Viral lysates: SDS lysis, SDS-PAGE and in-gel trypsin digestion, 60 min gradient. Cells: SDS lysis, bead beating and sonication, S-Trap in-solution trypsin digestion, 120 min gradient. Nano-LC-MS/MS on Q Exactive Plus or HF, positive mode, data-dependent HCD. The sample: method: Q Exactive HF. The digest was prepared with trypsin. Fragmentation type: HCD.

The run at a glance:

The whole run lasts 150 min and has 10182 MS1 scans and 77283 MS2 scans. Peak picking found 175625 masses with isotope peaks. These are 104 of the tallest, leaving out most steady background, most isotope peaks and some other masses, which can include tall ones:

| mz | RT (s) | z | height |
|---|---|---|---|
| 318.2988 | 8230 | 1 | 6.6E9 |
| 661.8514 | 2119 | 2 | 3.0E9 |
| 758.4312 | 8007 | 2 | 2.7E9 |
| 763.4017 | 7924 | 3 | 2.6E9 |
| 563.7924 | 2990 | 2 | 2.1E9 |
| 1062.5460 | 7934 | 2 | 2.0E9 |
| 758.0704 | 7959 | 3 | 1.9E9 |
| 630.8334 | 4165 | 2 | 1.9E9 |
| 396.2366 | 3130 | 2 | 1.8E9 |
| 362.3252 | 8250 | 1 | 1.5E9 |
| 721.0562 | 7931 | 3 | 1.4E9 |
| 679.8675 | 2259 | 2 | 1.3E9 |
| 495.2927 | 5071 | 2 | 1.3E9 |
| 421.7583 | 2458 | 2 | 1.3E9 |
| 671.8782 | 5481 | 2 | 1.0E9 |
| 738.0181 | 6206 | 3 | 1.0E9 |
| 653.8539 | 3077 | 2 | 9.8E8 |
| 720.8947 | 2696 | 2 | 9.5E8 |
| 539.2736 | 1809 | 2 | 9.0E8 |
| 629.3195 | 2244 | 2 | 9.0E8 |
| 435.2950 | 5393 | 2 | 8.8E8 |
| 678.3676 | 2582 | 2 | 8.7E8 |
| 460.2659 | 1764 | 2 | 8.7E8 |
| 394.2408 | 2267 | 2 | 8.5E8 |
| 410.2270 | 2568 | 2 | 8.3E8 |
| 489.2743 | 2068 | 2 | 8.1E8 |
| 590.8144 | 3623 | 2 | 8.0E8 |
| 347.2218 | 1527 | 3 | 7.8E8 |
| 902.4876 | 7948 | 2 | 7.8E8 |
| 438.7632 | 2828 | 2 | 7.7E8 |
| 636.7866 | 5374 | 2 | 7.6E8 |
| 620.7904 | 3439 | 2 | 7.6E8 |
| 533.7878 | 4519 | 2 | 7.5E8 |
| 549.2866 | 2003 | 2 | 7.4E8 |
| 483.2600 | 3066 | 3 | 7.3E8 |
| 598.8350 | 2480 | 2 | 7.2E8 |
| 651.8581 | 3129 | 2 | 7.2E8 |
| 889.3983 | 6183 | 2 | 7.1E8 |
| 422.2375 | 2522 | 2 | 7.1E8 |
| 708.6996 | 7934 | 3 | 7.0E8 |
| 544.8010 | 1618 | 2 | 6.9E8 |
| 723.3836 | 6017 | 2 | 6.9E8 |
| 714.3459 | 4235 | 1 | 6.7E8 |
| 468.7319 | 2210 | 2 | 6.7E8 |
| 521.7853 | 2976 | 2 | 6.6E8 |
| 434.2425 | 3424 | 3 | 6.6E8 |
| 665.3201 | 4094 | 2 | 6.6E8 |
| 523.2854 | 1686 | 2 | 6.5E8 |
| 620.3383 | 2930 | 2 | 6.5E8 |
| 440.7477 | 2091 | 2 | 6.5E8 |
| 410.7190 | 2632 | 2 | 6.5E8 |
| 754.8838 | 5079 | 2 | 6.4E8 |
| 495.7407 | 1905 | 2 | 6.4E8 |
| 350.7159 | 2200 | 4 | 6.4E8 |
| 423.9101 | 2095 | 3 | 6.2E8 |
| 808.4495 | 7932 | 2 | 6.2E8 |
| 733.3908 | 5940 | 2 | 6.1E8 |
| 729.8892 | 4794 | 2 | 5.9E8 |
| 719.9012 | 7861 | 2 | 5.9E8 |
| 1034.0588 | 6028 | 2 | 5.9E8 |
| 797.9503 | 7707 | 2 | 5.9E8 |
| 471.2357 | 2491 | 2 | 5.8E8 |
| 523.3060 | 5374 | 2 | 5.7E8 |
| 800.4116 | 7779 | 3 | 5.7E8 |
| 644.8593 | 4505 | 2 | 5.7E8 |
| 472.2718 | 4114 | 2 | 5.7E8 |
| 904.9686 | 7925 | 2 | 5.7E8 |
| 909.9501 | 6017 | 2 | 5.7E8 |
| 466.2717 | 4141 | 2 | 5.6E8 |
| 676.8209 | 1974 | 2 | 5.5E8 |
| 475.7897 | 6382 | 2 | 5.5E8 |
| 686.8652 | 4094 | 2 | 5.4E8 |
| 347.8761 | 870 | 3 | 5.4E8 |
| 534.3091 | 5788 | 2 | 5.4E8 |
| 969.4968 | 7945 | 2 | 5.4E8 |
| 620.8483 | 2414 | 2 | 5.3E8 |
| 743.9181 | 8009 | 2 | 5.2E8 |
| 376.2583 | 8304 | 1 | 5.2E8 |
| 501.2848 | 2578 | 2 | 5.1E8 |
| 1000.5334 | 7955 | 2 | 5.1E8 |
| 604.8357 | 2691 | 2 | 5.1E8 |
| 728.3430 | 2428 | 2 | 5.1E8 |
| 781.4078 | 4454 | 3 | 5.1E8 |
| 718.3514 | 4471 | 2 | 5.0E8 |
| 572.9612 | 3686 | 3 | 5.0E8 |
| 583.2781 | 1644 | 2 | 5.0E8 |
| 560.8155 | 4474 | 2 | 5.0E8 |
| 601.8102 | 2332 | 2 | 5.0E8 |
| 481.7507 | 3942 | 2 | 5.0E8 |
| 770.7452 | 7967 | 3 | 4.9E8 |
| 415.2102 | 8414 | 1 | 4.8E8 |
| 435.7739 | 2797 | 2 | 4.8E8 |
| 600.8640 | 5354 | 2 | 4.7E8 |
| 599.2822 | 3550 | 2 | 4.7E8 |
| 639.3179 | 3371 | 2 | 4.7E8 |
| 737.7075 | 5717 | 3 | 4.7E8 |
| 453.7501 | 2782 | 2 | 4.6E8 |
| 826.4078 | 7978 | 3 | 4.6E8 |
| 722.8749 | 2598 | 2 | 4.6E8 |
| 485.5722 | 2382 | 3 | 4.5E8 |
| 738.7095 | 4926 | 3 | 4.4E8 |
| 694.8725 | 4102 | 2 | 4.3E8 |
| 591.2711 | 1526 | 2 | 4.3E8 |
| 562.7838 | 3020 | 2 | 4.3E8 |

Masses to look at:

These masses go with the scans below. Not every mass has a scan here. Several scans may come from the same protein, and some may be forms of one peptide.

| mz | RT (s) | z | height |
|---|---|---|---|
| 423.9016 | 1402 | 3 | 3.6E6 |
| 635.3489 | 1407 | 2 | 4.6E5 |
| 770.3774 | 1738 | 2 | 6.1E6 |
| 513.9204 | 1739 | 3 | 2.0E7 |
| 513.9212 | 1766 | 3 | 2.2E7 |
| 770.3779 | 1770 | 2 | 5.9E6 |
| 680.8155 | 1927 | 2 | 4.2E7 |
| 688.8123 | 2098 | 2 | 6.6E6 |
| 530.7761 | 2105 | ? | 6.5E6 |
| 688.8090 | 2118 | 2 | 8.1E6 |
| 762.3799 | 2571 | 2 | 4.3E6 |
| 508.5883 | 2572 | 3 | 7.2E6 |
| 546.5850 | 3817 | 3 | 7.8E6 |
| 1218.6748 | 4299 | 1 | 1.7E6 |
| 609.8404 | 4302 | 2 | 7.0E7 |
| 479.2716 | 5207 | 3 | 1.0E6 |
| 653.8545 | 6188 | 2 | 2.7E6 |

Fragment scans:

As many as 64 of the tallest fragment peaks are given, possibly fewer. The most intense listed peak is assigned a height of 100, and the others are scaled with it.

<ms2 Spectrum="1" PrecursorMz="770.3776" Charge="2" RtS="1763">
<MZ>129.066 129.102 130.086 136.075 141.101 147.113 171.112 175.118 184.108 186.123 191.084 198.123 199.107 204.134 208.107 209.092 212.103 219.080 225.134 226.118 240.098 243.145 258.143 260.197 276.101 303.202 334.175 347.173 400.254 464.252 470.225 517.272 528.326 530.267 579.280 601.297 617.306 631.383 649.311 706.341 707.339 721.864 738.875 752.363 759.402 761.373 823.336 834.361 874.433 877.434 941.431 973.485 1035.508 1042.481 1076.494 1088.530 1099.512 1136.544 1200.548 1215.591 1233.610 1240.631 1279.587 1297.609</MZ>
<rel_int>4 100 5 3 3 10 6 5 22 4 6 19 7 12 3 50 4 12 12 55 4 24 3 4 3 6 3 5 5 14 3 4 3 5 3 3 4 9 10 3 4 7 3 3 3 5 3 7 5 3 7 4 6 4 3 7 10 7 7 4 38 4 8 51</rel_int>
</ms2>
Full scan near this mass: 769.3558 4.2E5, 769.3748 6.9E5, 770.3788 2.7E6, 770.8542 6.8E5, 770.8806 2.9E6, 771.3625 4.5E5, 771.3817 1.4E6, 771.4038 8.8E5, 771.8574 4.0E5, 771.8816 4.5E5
Plausible peptides:
1. NKPTGTSFQDGM(ox)LK - high
Fragment matches:
  129.102 y1-H2O+
  226.118 b2-NH3+
  1297.609 y12+
  1233.610 y12-CH4SO+
  243.145 b2+
  464.252 y4+
  225.134 b2-H2O+
  1099.512 y10+
  649.311 y12++
  147.113 y1+
  1279.587 y12-H2O+
  1200.548 y11+
  941.431 y8+
  1035.508 y10-CH4SO+
  400.254 y4-CH4SO+
  130.086 y1-NH3+
  761.373 p-H2O++
  617.306 y12-CH4SO++
  1042.481 y9+
  707.339 y6+
  260.197 y2+
  579.280 y5+
  1076.494 b10+

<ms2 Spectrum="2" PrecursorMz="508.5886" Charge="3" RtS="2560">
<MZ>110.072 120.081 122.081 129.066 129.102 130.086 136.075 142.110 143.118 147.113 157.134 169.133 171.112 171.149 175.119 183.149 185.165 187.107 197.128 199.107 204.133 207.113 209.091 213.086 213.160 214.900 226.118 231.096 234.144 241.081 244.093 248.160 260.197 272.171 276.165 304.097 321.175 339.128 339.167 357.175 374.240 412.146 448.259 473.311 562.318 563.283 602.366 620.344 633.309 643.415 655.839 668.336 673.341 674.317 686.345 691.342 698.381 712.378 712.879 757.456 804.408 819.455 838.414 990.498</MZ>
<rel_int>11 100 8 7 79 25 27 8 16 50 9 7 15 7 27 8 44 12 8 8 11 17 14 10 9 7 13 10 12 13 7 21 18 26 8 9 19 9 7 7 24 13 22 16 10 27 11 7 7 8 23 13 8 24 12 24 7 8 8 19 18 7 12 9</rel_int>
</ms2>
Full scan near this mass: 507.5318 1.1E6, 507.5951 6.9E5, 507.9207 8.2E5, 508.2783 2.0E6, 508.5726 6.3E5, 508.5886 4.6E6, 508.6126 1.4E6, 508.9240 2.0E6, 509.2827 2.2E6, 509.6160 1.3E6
Compared with scan 1, this peptide measures about 16.00 Da lighter. Shared peaks include that scan's y1+ and y2+. Shifted by that mass: that scan's y4+ to 448.259, y5+ to 563.283, y6+ to 691.342.
Plausible peptides:
1. NKPTGTSFQDGMLK - fairly high
Fragment matches:
  120.081 F immonium
  129.102 y1-H2O+
  147.113 y1+
  563.283 y5+
  130.086 y1-NH3+
  674.317 y6-NH3+
  691.342 y6+
  448.259 y4+
  260.197 y2+
  668.336 b7-H2O+
  226.118 b2-NH3+
  838.414 y7+
  686.345 b7+
  304.097 DGM internal
  357.175 PTGT internal

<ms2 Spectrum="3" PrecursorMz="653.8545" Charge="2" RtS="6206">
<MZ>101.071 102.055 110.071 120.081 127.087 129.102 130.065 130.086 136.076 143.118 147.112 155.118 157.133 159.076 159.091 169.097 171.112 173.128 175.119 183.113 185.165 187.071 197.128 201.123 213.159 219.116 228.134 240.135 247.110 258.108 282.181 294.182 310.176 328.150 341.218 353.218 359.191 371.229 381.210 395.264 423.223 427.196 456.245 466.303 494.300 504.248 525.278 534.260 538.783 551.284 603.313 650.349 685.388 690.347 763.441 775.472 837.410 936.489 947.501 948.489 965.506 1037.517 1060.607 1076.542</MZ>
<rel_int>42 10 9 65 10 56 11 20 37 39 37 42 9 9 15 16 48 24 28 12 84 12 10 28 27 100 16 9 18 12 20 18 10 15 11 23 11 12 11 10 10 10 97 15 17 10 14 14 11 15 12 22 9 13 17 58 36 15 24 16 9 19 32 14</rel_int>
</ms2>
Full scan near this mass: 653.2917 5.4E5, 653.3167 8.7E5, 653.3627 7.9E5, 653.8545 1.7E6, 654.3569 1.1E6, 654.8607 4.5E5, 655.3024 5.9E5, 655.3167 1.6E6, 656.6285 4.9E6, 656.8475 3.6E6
Plausible peptides:
1. VAVTVFSFPPDK - high
Fragment matches:
  456.245 y4+
  120.081 F immonium
  129.102 y1-H2O+
  171.112 b2+
  143.118 a2+
  147.112 y1+
  837.410 y7+
  353.218 b4-H2O+
  130.086 y1-NH3+
  1037.517 y9+
  936.489 y8+
  690.347 y6+
  603.313 y5+
  371.229 b4+
  359.191 y3+

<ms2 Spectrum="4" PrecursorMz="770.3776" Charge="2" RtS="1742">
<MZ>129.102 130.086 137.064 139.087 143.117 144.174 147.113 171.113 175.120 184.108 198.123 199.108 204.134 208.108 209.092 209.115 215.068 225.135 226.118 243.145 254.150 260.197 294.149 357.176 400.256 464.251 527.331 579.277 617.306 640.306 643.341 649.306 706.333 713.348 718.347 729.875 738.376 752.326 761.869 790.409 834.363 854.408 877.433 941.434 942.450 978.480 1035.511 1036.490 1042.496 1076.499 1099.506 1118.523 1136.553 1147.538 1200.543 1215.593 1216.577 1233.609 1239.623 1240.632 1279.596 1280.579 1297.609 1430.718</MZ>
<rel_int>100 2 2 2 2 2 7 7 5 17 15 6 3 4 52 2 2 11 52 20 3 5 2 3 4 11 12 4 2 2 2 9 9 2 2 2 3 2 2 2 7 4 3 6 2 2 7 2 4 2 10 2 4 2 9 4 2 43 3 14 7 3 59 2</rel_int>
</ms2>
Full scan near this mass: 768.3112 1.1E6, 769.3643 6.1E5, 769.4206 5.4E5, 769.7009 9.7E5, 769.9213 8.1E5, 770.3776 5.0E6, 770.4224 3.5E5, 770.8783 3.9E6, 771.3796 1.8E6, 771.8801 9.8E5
The same precursor as scan 1 and at about the same time. Recurring here: that scan's y4+, y5+, y8+, y9+, y10+, y11+, y12+ and y12++.
Plausible peptides:
1. NKPTGTSFQDGM(ox)LK - high
Fragment matches:
  129.102 y1-H2O+
  1297.609 y12+
  226.118 b2-NH3+
  1233.609 y12-CH4SO+
  243.145 b2+
  225.135 b2-H2O+
  464.251 y4+
  1099.506 y10+
  649.306 y12++
  1200.543 y11+
  147.113 y1+
  1279.596 y12-H2O+
  1035.511 y10-CH4SO+
  941.434 y8+
  260.197 y2+
  854.408 y7+
  1136.553 y11-CH4SO+
  400.256 y4-CH4SO+
  1042.496 y9+
  579.277 y5+
  1280.579 b12+
  357.176 PTGT internal
  738.376 p-CH4SO++
  640.306 y12-H2O++
  643.341 y6-CH4SO+
  617.306 y12-CH4SO++
  713.348 y13++
  130.086 y1-NH3+
  1076.499 b10+
  790.409 y7-CH4SO+
  761.869 p-NH3++

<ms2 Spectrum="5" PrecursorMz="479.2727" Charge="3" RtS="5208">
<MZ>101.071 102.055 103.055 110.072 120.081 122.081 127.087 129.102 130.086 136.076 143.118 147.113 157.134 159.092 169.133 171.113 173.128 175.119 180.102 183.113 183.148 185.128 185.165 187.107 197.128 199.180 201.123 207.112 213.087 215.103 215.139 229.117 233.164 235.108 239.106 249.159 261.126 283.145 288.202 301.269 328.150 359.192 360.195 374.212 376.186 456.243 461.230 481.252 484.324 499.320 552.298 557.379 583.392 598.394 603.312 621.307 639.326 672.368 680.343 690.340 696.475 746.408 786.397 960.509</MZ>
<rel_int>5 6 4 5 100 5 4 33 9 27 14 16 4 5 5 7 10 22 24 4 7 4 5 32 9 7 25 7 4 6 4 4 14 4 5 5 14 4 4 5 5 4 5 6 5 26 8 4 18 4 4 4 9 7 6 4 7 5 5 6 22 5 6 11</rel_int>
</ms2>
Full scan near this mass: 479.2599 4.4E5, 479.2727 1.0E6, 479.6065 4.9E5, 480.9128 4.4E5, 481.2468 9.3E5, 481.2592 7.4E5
Plausible peptides:
1. KVAVTVFSFPPDK with an M+1 precursor - high
Fragment matches:
  120.081 F immonium
  129.102 y1-H2O+
  456.243 y4+
  180.102 y3++
  147.113 y1+
  130.086 y1-NH3+
  598.394 b6+
  603.312 y5+
  690.340 y6+
  359.192 y3+
  499.320 b5+

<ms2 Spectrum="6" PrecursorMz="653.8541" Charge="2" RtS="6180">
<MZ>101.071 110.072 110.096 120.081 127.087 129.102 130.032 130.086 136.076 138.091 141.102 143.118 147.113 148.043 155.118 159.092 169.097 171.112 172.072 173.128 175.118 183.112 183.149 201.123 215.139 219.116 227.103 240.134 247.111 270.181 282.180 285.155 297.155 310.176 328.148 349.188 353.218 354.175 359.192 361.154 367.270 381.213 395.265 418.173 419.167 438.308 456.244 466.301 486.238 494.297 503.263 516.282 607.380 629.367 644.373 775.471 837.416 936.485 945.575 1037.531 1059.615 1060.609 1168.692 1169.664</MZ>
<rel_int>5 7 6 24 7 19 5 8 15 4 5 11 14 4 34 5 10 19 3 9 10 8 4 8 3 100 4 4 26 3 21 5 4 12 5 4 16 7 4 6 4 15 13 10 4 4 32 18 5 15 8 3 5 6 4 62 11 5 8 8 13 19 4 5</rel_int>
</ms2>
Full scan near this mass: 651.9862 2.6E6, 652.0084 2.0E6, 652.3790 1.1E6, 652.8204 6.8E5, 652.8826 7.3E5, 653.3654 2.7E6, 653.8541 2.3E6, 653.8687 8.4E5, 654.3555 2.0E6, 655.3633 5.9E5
Same precursor as scan 3 and at about the same time. Recurring here: scan 3's b2+, y1+, y3+, y4+, y7+, y8+ and y9+.
Plausible peptides:
1. VAVTVFSFPPDK - high
Fragment matches:
  456.244 y4+
  120.081 F immonium
  171.112 b2+
  129.102 y1-H2O+
  353.218 b4-H2O+
  147.113 y1+
  143.118 a2+
  837.416 y7+
  130.086 y1-NH3+
  1037.531 y9+
  936.485 y8+
  359.192 y3+
  270.181 b3+

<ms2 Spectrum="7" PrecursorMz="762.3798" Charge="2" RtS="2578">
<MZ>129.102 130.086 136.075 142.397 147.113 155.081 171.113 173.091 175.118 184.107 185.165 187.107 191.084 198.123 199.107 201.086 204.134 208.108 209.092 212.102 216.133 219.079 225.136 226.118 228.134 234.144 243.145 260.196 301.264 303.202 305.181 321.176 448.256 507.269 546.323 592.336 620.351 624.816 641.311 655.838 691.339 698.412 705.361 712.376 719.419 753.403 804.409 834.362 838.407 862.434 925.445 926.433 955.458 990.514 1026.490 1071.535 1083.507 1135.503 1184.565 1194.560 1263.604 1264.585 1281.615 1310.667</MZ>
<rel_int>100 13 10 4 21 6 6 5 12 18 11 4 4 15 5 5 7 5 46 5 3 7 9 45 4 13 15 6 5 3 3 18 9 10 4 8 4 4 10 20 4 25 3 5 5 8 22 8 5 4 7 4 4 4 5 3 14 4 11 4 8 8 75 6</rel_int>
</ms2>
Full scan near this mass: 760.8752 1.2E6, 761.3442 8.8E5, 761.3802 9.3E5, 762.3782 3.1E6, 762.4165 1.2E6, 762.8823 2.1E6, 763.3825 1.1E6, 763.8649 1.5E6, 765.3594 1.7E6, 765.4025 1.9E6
The same neutral mass as scan 2, in a different charge state and at about the same time. Shared peaks include that scan's y1+, y2+, y4+, y6+ and y7+.
Plausible peptides:
1. NKPTGTSFQDGMLK - high
Fragment matches:
  129.102 y1-H2O+
  1281.615 y12+
  226.118 b2-NH3+
  147.113 y1+
  243.145 b2+
  1083.507 y10+
  130.086 y1-NH3+
  1184.565 y11+
  641.311 y12++
  225.136 b2-H2O+
  448.256 y4+
  1263.604 y12-H2O+
  1264.585 b12+
  925.445 y8+
  260.196 y2+
  1026.490 y9+
  838.407 y7+
  691.339 y6+
  705.361 y13++

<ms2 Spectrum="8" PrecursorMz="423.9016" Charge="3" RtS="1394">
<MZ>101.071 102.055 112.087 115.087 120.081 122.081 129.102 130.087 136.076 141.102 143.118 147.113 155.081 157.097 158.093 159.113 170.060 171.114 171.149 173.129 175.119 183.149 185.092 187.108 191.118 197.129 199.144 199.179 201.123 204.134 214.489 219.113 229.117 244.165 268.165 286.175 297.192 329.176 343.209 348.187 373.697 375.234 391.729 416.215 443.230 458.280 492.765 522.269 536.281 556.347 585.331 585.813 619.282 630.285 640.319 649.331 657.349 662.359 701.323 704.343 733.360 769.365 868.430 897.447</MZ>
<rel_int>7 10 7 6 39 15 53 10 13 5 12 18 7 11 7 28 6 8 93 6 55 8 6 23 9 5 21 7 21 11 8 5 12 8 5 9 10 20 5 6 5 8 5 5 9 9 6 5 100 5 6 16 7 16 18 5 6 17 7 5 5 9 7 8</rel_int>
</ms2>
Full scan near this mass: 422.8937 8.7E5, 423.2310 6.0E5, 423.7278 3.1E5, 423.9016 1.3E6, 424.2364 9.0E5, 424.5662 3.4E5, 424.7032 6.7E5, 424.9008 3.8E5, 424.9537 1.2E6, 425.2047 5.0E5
Plausible peptides:
1. VVSVVEPNRDR - high
Fragment matches:
  536.281 y9++
  171.149 a2+
  175.119 y1+
  159.113 VS-CO internal
  187.108 VS internal
  201.123 VE-CO internal
  199.144 b2+
  329.176 y5++
  640.319 y5-NH3+
  585.813 y10++
  229.117 VE internal
  102.055 E immonium
  443.230 y7++
  286.175 b3+
  769.365 y6-NH3+
  112.087 R-NH3 immonium
  868.430 y7-NH3+
  158.093 y1-NH3+
  492.765 y8++
  268.165 b3-H2O+

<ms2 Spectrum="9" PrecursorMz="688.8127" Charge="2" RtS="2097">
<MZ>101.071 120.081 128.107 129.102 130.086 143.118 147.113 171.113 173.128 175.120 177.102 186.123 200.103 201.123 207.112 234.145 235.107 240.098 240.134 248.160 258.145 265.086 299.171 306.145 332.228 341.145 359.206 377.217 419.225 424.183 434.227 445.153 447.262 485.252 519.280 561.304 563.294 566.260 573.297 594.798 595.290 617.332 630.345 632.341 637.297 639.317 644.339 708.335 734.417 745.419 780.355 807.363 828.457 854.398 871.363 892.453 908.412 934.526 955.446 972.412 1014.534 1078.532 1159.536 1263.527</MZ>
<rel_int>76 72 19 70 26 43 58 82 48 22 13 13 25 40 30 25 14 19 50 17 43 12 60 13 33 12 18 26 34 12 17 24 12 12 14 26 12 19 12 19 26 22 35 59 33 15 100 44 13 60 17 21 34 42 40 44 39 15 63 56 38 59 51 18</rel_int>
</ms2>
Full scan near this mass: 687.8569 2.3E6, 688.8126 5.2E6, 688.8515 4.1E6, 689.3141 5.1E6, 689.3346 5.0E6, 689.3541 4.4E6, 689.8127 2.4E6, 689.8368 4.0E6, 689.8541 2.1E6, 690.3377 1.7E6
Plausible peptides:
1. IGSFTM(diox)AAM(ox)GQSK - fairly high
Fragment matches:
  644.339 y7-CH4SO+
  171.113 b2+
  101.071 Q immonium
  120.081 F immonium
  129.102 y1-H2O+
  147.113 y1+
  972.412 y9+
  240.134 b3-H2O+
  708.335 y7+
  258.145 b3+
  143.118 a2+
  871.363 y8+
  908.412 y9-CH4SO+
  419.225 y4+
  637.297 y6+
  130.086 y1-NH3+
  234.145 y2+
  807.363 y8-CH4SO+
  566.260 y5+
  1263.527 y12+
  573.297 y6-CH4SO+

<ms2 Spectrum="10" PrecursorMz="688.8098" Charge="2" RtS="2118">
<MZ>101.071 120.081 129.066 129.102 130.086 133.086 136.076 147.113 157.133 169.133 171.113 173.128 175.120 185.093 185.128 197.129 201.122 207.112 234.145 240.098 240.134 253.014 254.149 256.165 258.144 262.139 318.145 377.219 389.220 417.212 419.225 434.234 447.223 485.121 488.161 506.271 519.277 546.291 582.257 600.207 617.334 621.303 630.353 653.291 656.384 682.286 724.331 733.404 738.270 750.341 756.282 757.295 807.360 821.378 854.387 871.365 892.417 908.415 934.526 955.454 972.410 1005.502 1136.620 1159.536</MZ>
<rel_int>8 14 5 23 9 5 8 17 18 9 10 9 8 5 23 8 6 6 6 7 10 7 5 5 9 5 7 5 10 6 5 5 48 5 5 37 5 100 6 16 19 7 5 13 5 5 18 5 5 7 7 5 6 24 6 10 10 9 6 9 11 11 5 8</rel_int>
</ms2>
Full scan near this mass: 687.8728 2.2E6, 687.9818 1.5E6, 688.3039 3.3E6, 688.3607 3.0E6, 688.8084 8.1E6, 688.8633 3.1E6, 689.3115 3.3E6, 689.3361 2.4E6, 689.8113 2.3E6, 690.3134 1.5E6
Same precursor as scan 9 and at about the same time. A modification may sit on another residue here, which would move the fragments between the two sites. The peaks in common include that scan's b2+, b3+, y1+, y2+, y4+, y8+ and y9+.
Plausible peptides:
1. IGSFTM(ox)AAM(diox)GQSK - fairly high
Fragment matches:
  129.102 y1-H2O+
  724.331 b7+
  147.113 y1+
  120.081 F immonium
  653.291 b6+
  972.410 y9+
  871.365 y8+
  171.113 b2+
  240.134 b3-H2O+
  908.415 y9-CH4SO+
  258.144 b3+
  130.086 y1-NH3+
  101.071 Q immonium
  318.145 y6-H2O++
  234.145 y2+
  807.360 y8-CH4SO+
  582.257 y5+
  419.225 y4+

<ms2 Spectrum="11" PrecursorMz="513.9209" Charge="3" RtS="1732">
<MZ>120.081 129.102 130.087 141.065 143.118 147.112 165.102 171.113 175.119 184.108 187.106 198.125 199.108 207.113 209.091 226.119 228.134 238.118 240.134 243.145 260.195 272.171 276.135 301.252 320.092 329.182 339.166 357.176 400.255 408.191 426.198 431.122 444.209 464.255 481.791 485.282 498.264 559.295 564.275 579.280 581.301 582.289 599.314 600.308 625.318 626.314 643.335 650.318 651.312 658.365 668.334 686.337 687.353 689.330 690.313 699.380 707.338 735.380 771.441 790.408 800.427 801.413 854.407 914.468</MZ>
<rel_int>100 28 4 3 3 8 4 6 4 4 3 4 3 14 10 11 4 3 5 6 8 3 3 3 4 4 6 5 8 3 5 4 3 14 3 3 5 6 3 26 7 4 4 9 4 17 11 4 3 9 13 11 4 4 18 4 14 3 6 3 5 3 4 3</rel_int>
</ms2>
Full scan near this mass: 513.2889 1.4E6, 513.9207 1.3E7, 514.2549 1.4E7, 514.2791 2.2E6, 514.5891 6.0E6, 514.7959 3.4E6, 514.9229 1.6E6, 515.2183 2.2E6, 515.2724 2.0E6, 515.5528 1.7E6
The same neutral mass as scan 1, at another charge. Recurring here: scan 1's b2+, y1+, y2+, y4+, y5+ and y6+.
Plausible peptides:
1. NKPTGTSFQDGM(ox)LK - high
Fragment matches:
  120.081 F immonium
  129.102 y1-H2O+
  579.280 y5+
  690.313 y6-NH3+
  464.255 y4+
  707.338 y6+
  668.334 b7-H2O+
  226.119 b2-NH3+
  643.335 y6-CH4SO+
  147.112 y1+
  400.255 y4-CH4SO+
  260.195 y2+
  581.301 b6-H2O+
  243.145 b2+
  171.113 PT-CO internal
  498.264 b5+
  357.176 PTGT internal
  599.314 b6+
  320.092 DGM(ox) internal
  582.289 b6-NH3+
  130.087 y1-NH3+
  689.330 y6-H2O+
  854.407 y7+
  790.408 y7-CH4SO+
  199.108 PT internal
  276.135 FQ internal
  444.209 PTGTS internal

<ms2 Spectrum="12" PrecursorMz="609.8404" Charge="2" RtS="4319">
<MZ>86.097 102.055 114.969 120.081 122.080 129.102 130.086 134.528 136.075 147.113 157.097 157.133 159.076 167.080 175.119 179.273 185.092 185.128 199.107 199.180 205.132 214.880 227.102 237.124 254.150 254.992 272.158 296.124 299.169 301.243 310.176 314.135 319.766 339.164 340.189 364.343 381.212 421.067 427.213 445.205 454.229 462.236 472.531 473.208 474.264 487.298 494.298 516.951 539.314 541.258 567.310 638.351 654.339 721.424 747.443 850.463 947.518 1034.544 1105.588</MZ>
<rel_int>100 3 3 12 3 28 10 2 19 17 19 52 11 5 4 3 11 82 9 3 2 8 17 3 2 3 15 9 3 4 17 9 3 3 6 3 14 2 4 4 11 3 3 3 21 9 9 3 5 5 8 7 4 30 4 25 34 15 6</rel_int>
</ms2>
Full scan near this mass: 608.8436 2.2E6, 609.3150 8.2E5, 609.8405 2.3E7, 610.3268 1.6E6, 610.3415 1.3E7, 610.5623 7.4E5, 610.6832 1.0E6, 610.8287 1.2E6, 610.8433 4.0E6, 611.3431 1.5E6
Plausible peptides:
1. IASPELNIAYK - high
Fragment matches:
  86.097 L/I immonium
  185.128 b2+
  157.133 a2+
  947.518 y8+
  721.424 y6+
  129.102 y1-H2O+
  850.463 y7+
  474.264 y8++
  136.075 Y immonium
  157.097 SP-CO internal
  147.113 y1+
  227.102 PE internal
  310.176 y2+
  272.158 b3+
  1034.544 y9+
  381.212 y3+
  185.092 SP internal
  454.229 PELN internal
  159.076 AS internal
  130.086 y1-NH3+
  199.107 PE-CO internal
  314.135 SPE internal
  494.298 y4+
  296.124 SPE-H2O internal
  567.310 PELNI internal
  638.351 PELNIA internal
  1105.588 y10+
  340.189 PEL internal
  167.080 SP-H2O internal
  102.055 E immonium
  462.236 NIAY internal
  299.169 NIA internal
  254.150 b3-H2O+

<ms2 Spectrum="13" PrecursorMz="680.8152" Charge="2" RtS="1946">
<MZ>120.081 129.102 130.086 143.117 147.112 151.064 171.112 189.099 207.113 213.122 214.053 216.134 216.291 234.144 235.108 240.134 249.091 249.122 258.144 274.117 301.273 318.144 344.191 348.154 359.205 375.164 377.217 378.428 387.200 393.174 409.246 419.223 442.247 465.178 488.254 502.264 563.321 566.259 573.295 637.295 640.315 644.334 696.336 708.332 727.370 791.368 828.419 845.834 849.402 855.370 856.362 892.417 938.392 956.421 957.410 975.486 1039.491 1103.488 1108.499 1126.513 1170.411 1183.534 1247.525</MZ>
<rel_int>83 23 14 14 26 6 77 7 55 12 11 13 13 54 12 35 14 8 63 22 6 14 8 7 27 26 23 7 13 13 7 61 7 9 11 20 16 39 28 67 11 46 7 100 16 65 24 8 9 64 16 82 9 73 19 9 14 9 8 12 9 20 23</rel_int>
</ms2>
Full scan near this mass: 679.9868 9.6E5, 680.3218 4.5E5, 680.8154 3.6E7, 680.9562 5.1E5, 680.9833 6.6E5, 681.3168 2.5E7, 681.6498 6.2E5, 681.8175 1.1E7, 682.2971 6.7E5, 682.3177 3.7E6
Compared with scan 10, the neutral mass is about 15.99 Da lighter. Recurring here: scan 10's b2+, b3+, y1+, y2+ and y4+. Shifted by that mass: scan 10's y5+ to 566.259, y8+ to 855.370, y9+ to 956.421.
Plausible peptides:
1. IGSFTM(ox)AAM(ox)GQSK - high
Fragment matches:
  708.332 y7+
  120.081 F immonium
  892.417 y9-CH4SO+
  171.112 b2+
  956.421 y9+
  637.295 y6+
  791.368 y8-CH4SO+
  855.370 y8+
  258.144 b3+
  419.223 y4+
  207.113 SF-CO internal
  234.144 y2+
  644.334 y7-CH4SO+
  566.259 y5+
  240.134 b3-H2O+
  573.295 y6-CH4SO+
  147.112 y1+
  129.102 y1-H2O+
  1247.525 y12+
  1183.534 y12-CH4SO+
  502.264 y5-CH4SO+
  249.091 TM(ox) internal
  143.117 a2+
  130.086 y1-NH3+
  1039.491 y10-CH4SO+
  216.134 y2-H2O+
  387.200 b4-H2O+
  393.174 GSFT internal
  235.108 SF internal
  1126.513 y11-CH4SO+
  488.254 b5-H2O+
  1103.488 y10+
  249.122 FT internal
  344.191 y3-H2O+

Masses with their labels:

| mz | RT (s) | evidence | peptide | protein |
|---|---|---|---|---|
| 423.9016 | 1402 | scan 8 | VVSVVEPNRDR | magnesium chelatase (A0A6T7T859) |
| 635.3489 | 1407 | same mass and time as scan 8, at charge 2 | VVSVVEPNRDR | magnesium chelatase (A0A6T7T859) |
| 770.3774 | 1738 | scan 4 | NKPTGTSFQDGM(ox)LK | magnesium chelatase (A0A6T7T859) |
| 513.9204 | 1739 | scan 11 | NKPTGTSFQDGM(ox)LK | magnesium chelatase (A0A6T7T859) |
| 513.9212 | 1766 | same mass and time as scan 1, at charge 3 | NKPTGTSFQDGM(ox)LK | magnesium chelatase (A0A6T7T859) |
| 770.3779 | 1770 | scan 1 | NKPTGTSFQDGM(ox)LK | magnesium chelatase (A0A6T7T859) |
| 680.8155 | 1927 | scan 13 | IGSFTM(ox)AAM(ox)GQSK | magnesium chelatase (A0A6T7T859) |
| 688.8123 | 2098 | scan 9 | IGSFTM(diox)AAM(ox)GQSK | magnesium chelatase (A0A6T7T859) |
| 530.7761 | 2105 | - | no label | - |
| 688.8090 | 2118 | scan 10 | IGSFTM(ox)AAM(diox)GQSK | magnesium chelatase (A0A6T7T859) |
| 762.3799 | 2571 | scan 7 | NKPTGTSFQDGMLK | magnesium chelatase (A0A6T7T859) |
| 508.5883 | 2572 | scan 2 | NKPTGTSFQDGMLK | magnesium chelatase (A0A6T7T859) |
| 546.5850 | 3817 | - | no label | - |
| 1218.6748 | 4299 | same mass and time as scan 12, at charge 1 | IASPELNIAYK | magnesium chelatase (A0A6T7T859) |
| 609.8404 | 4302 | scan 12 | IASPELNIAYK | magnesium chelatase (A0A6T7T859) |
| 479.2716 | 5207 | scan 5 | KVAVTVFSFPPDK with an M+1 precursor | magnesium chelatase (A0A6T7T859) |
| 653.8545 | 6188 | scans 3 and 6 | VAVTVFSFPPDK | magnesium chelatase (A0A6T7T859) |

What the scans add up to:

- Scans 1, 2, 3, 4, 5, 6, 7, 8, 9, 10, 11, 12 and 13: 6 peptides of magnesium chelatase (PANT1444_LOCUS16355, A0A6T7T859, Phaeocystis antarctica). These scans cover residues 133-143, 162-174, 184-197, 484-496 and 547-557 of its 685 residues.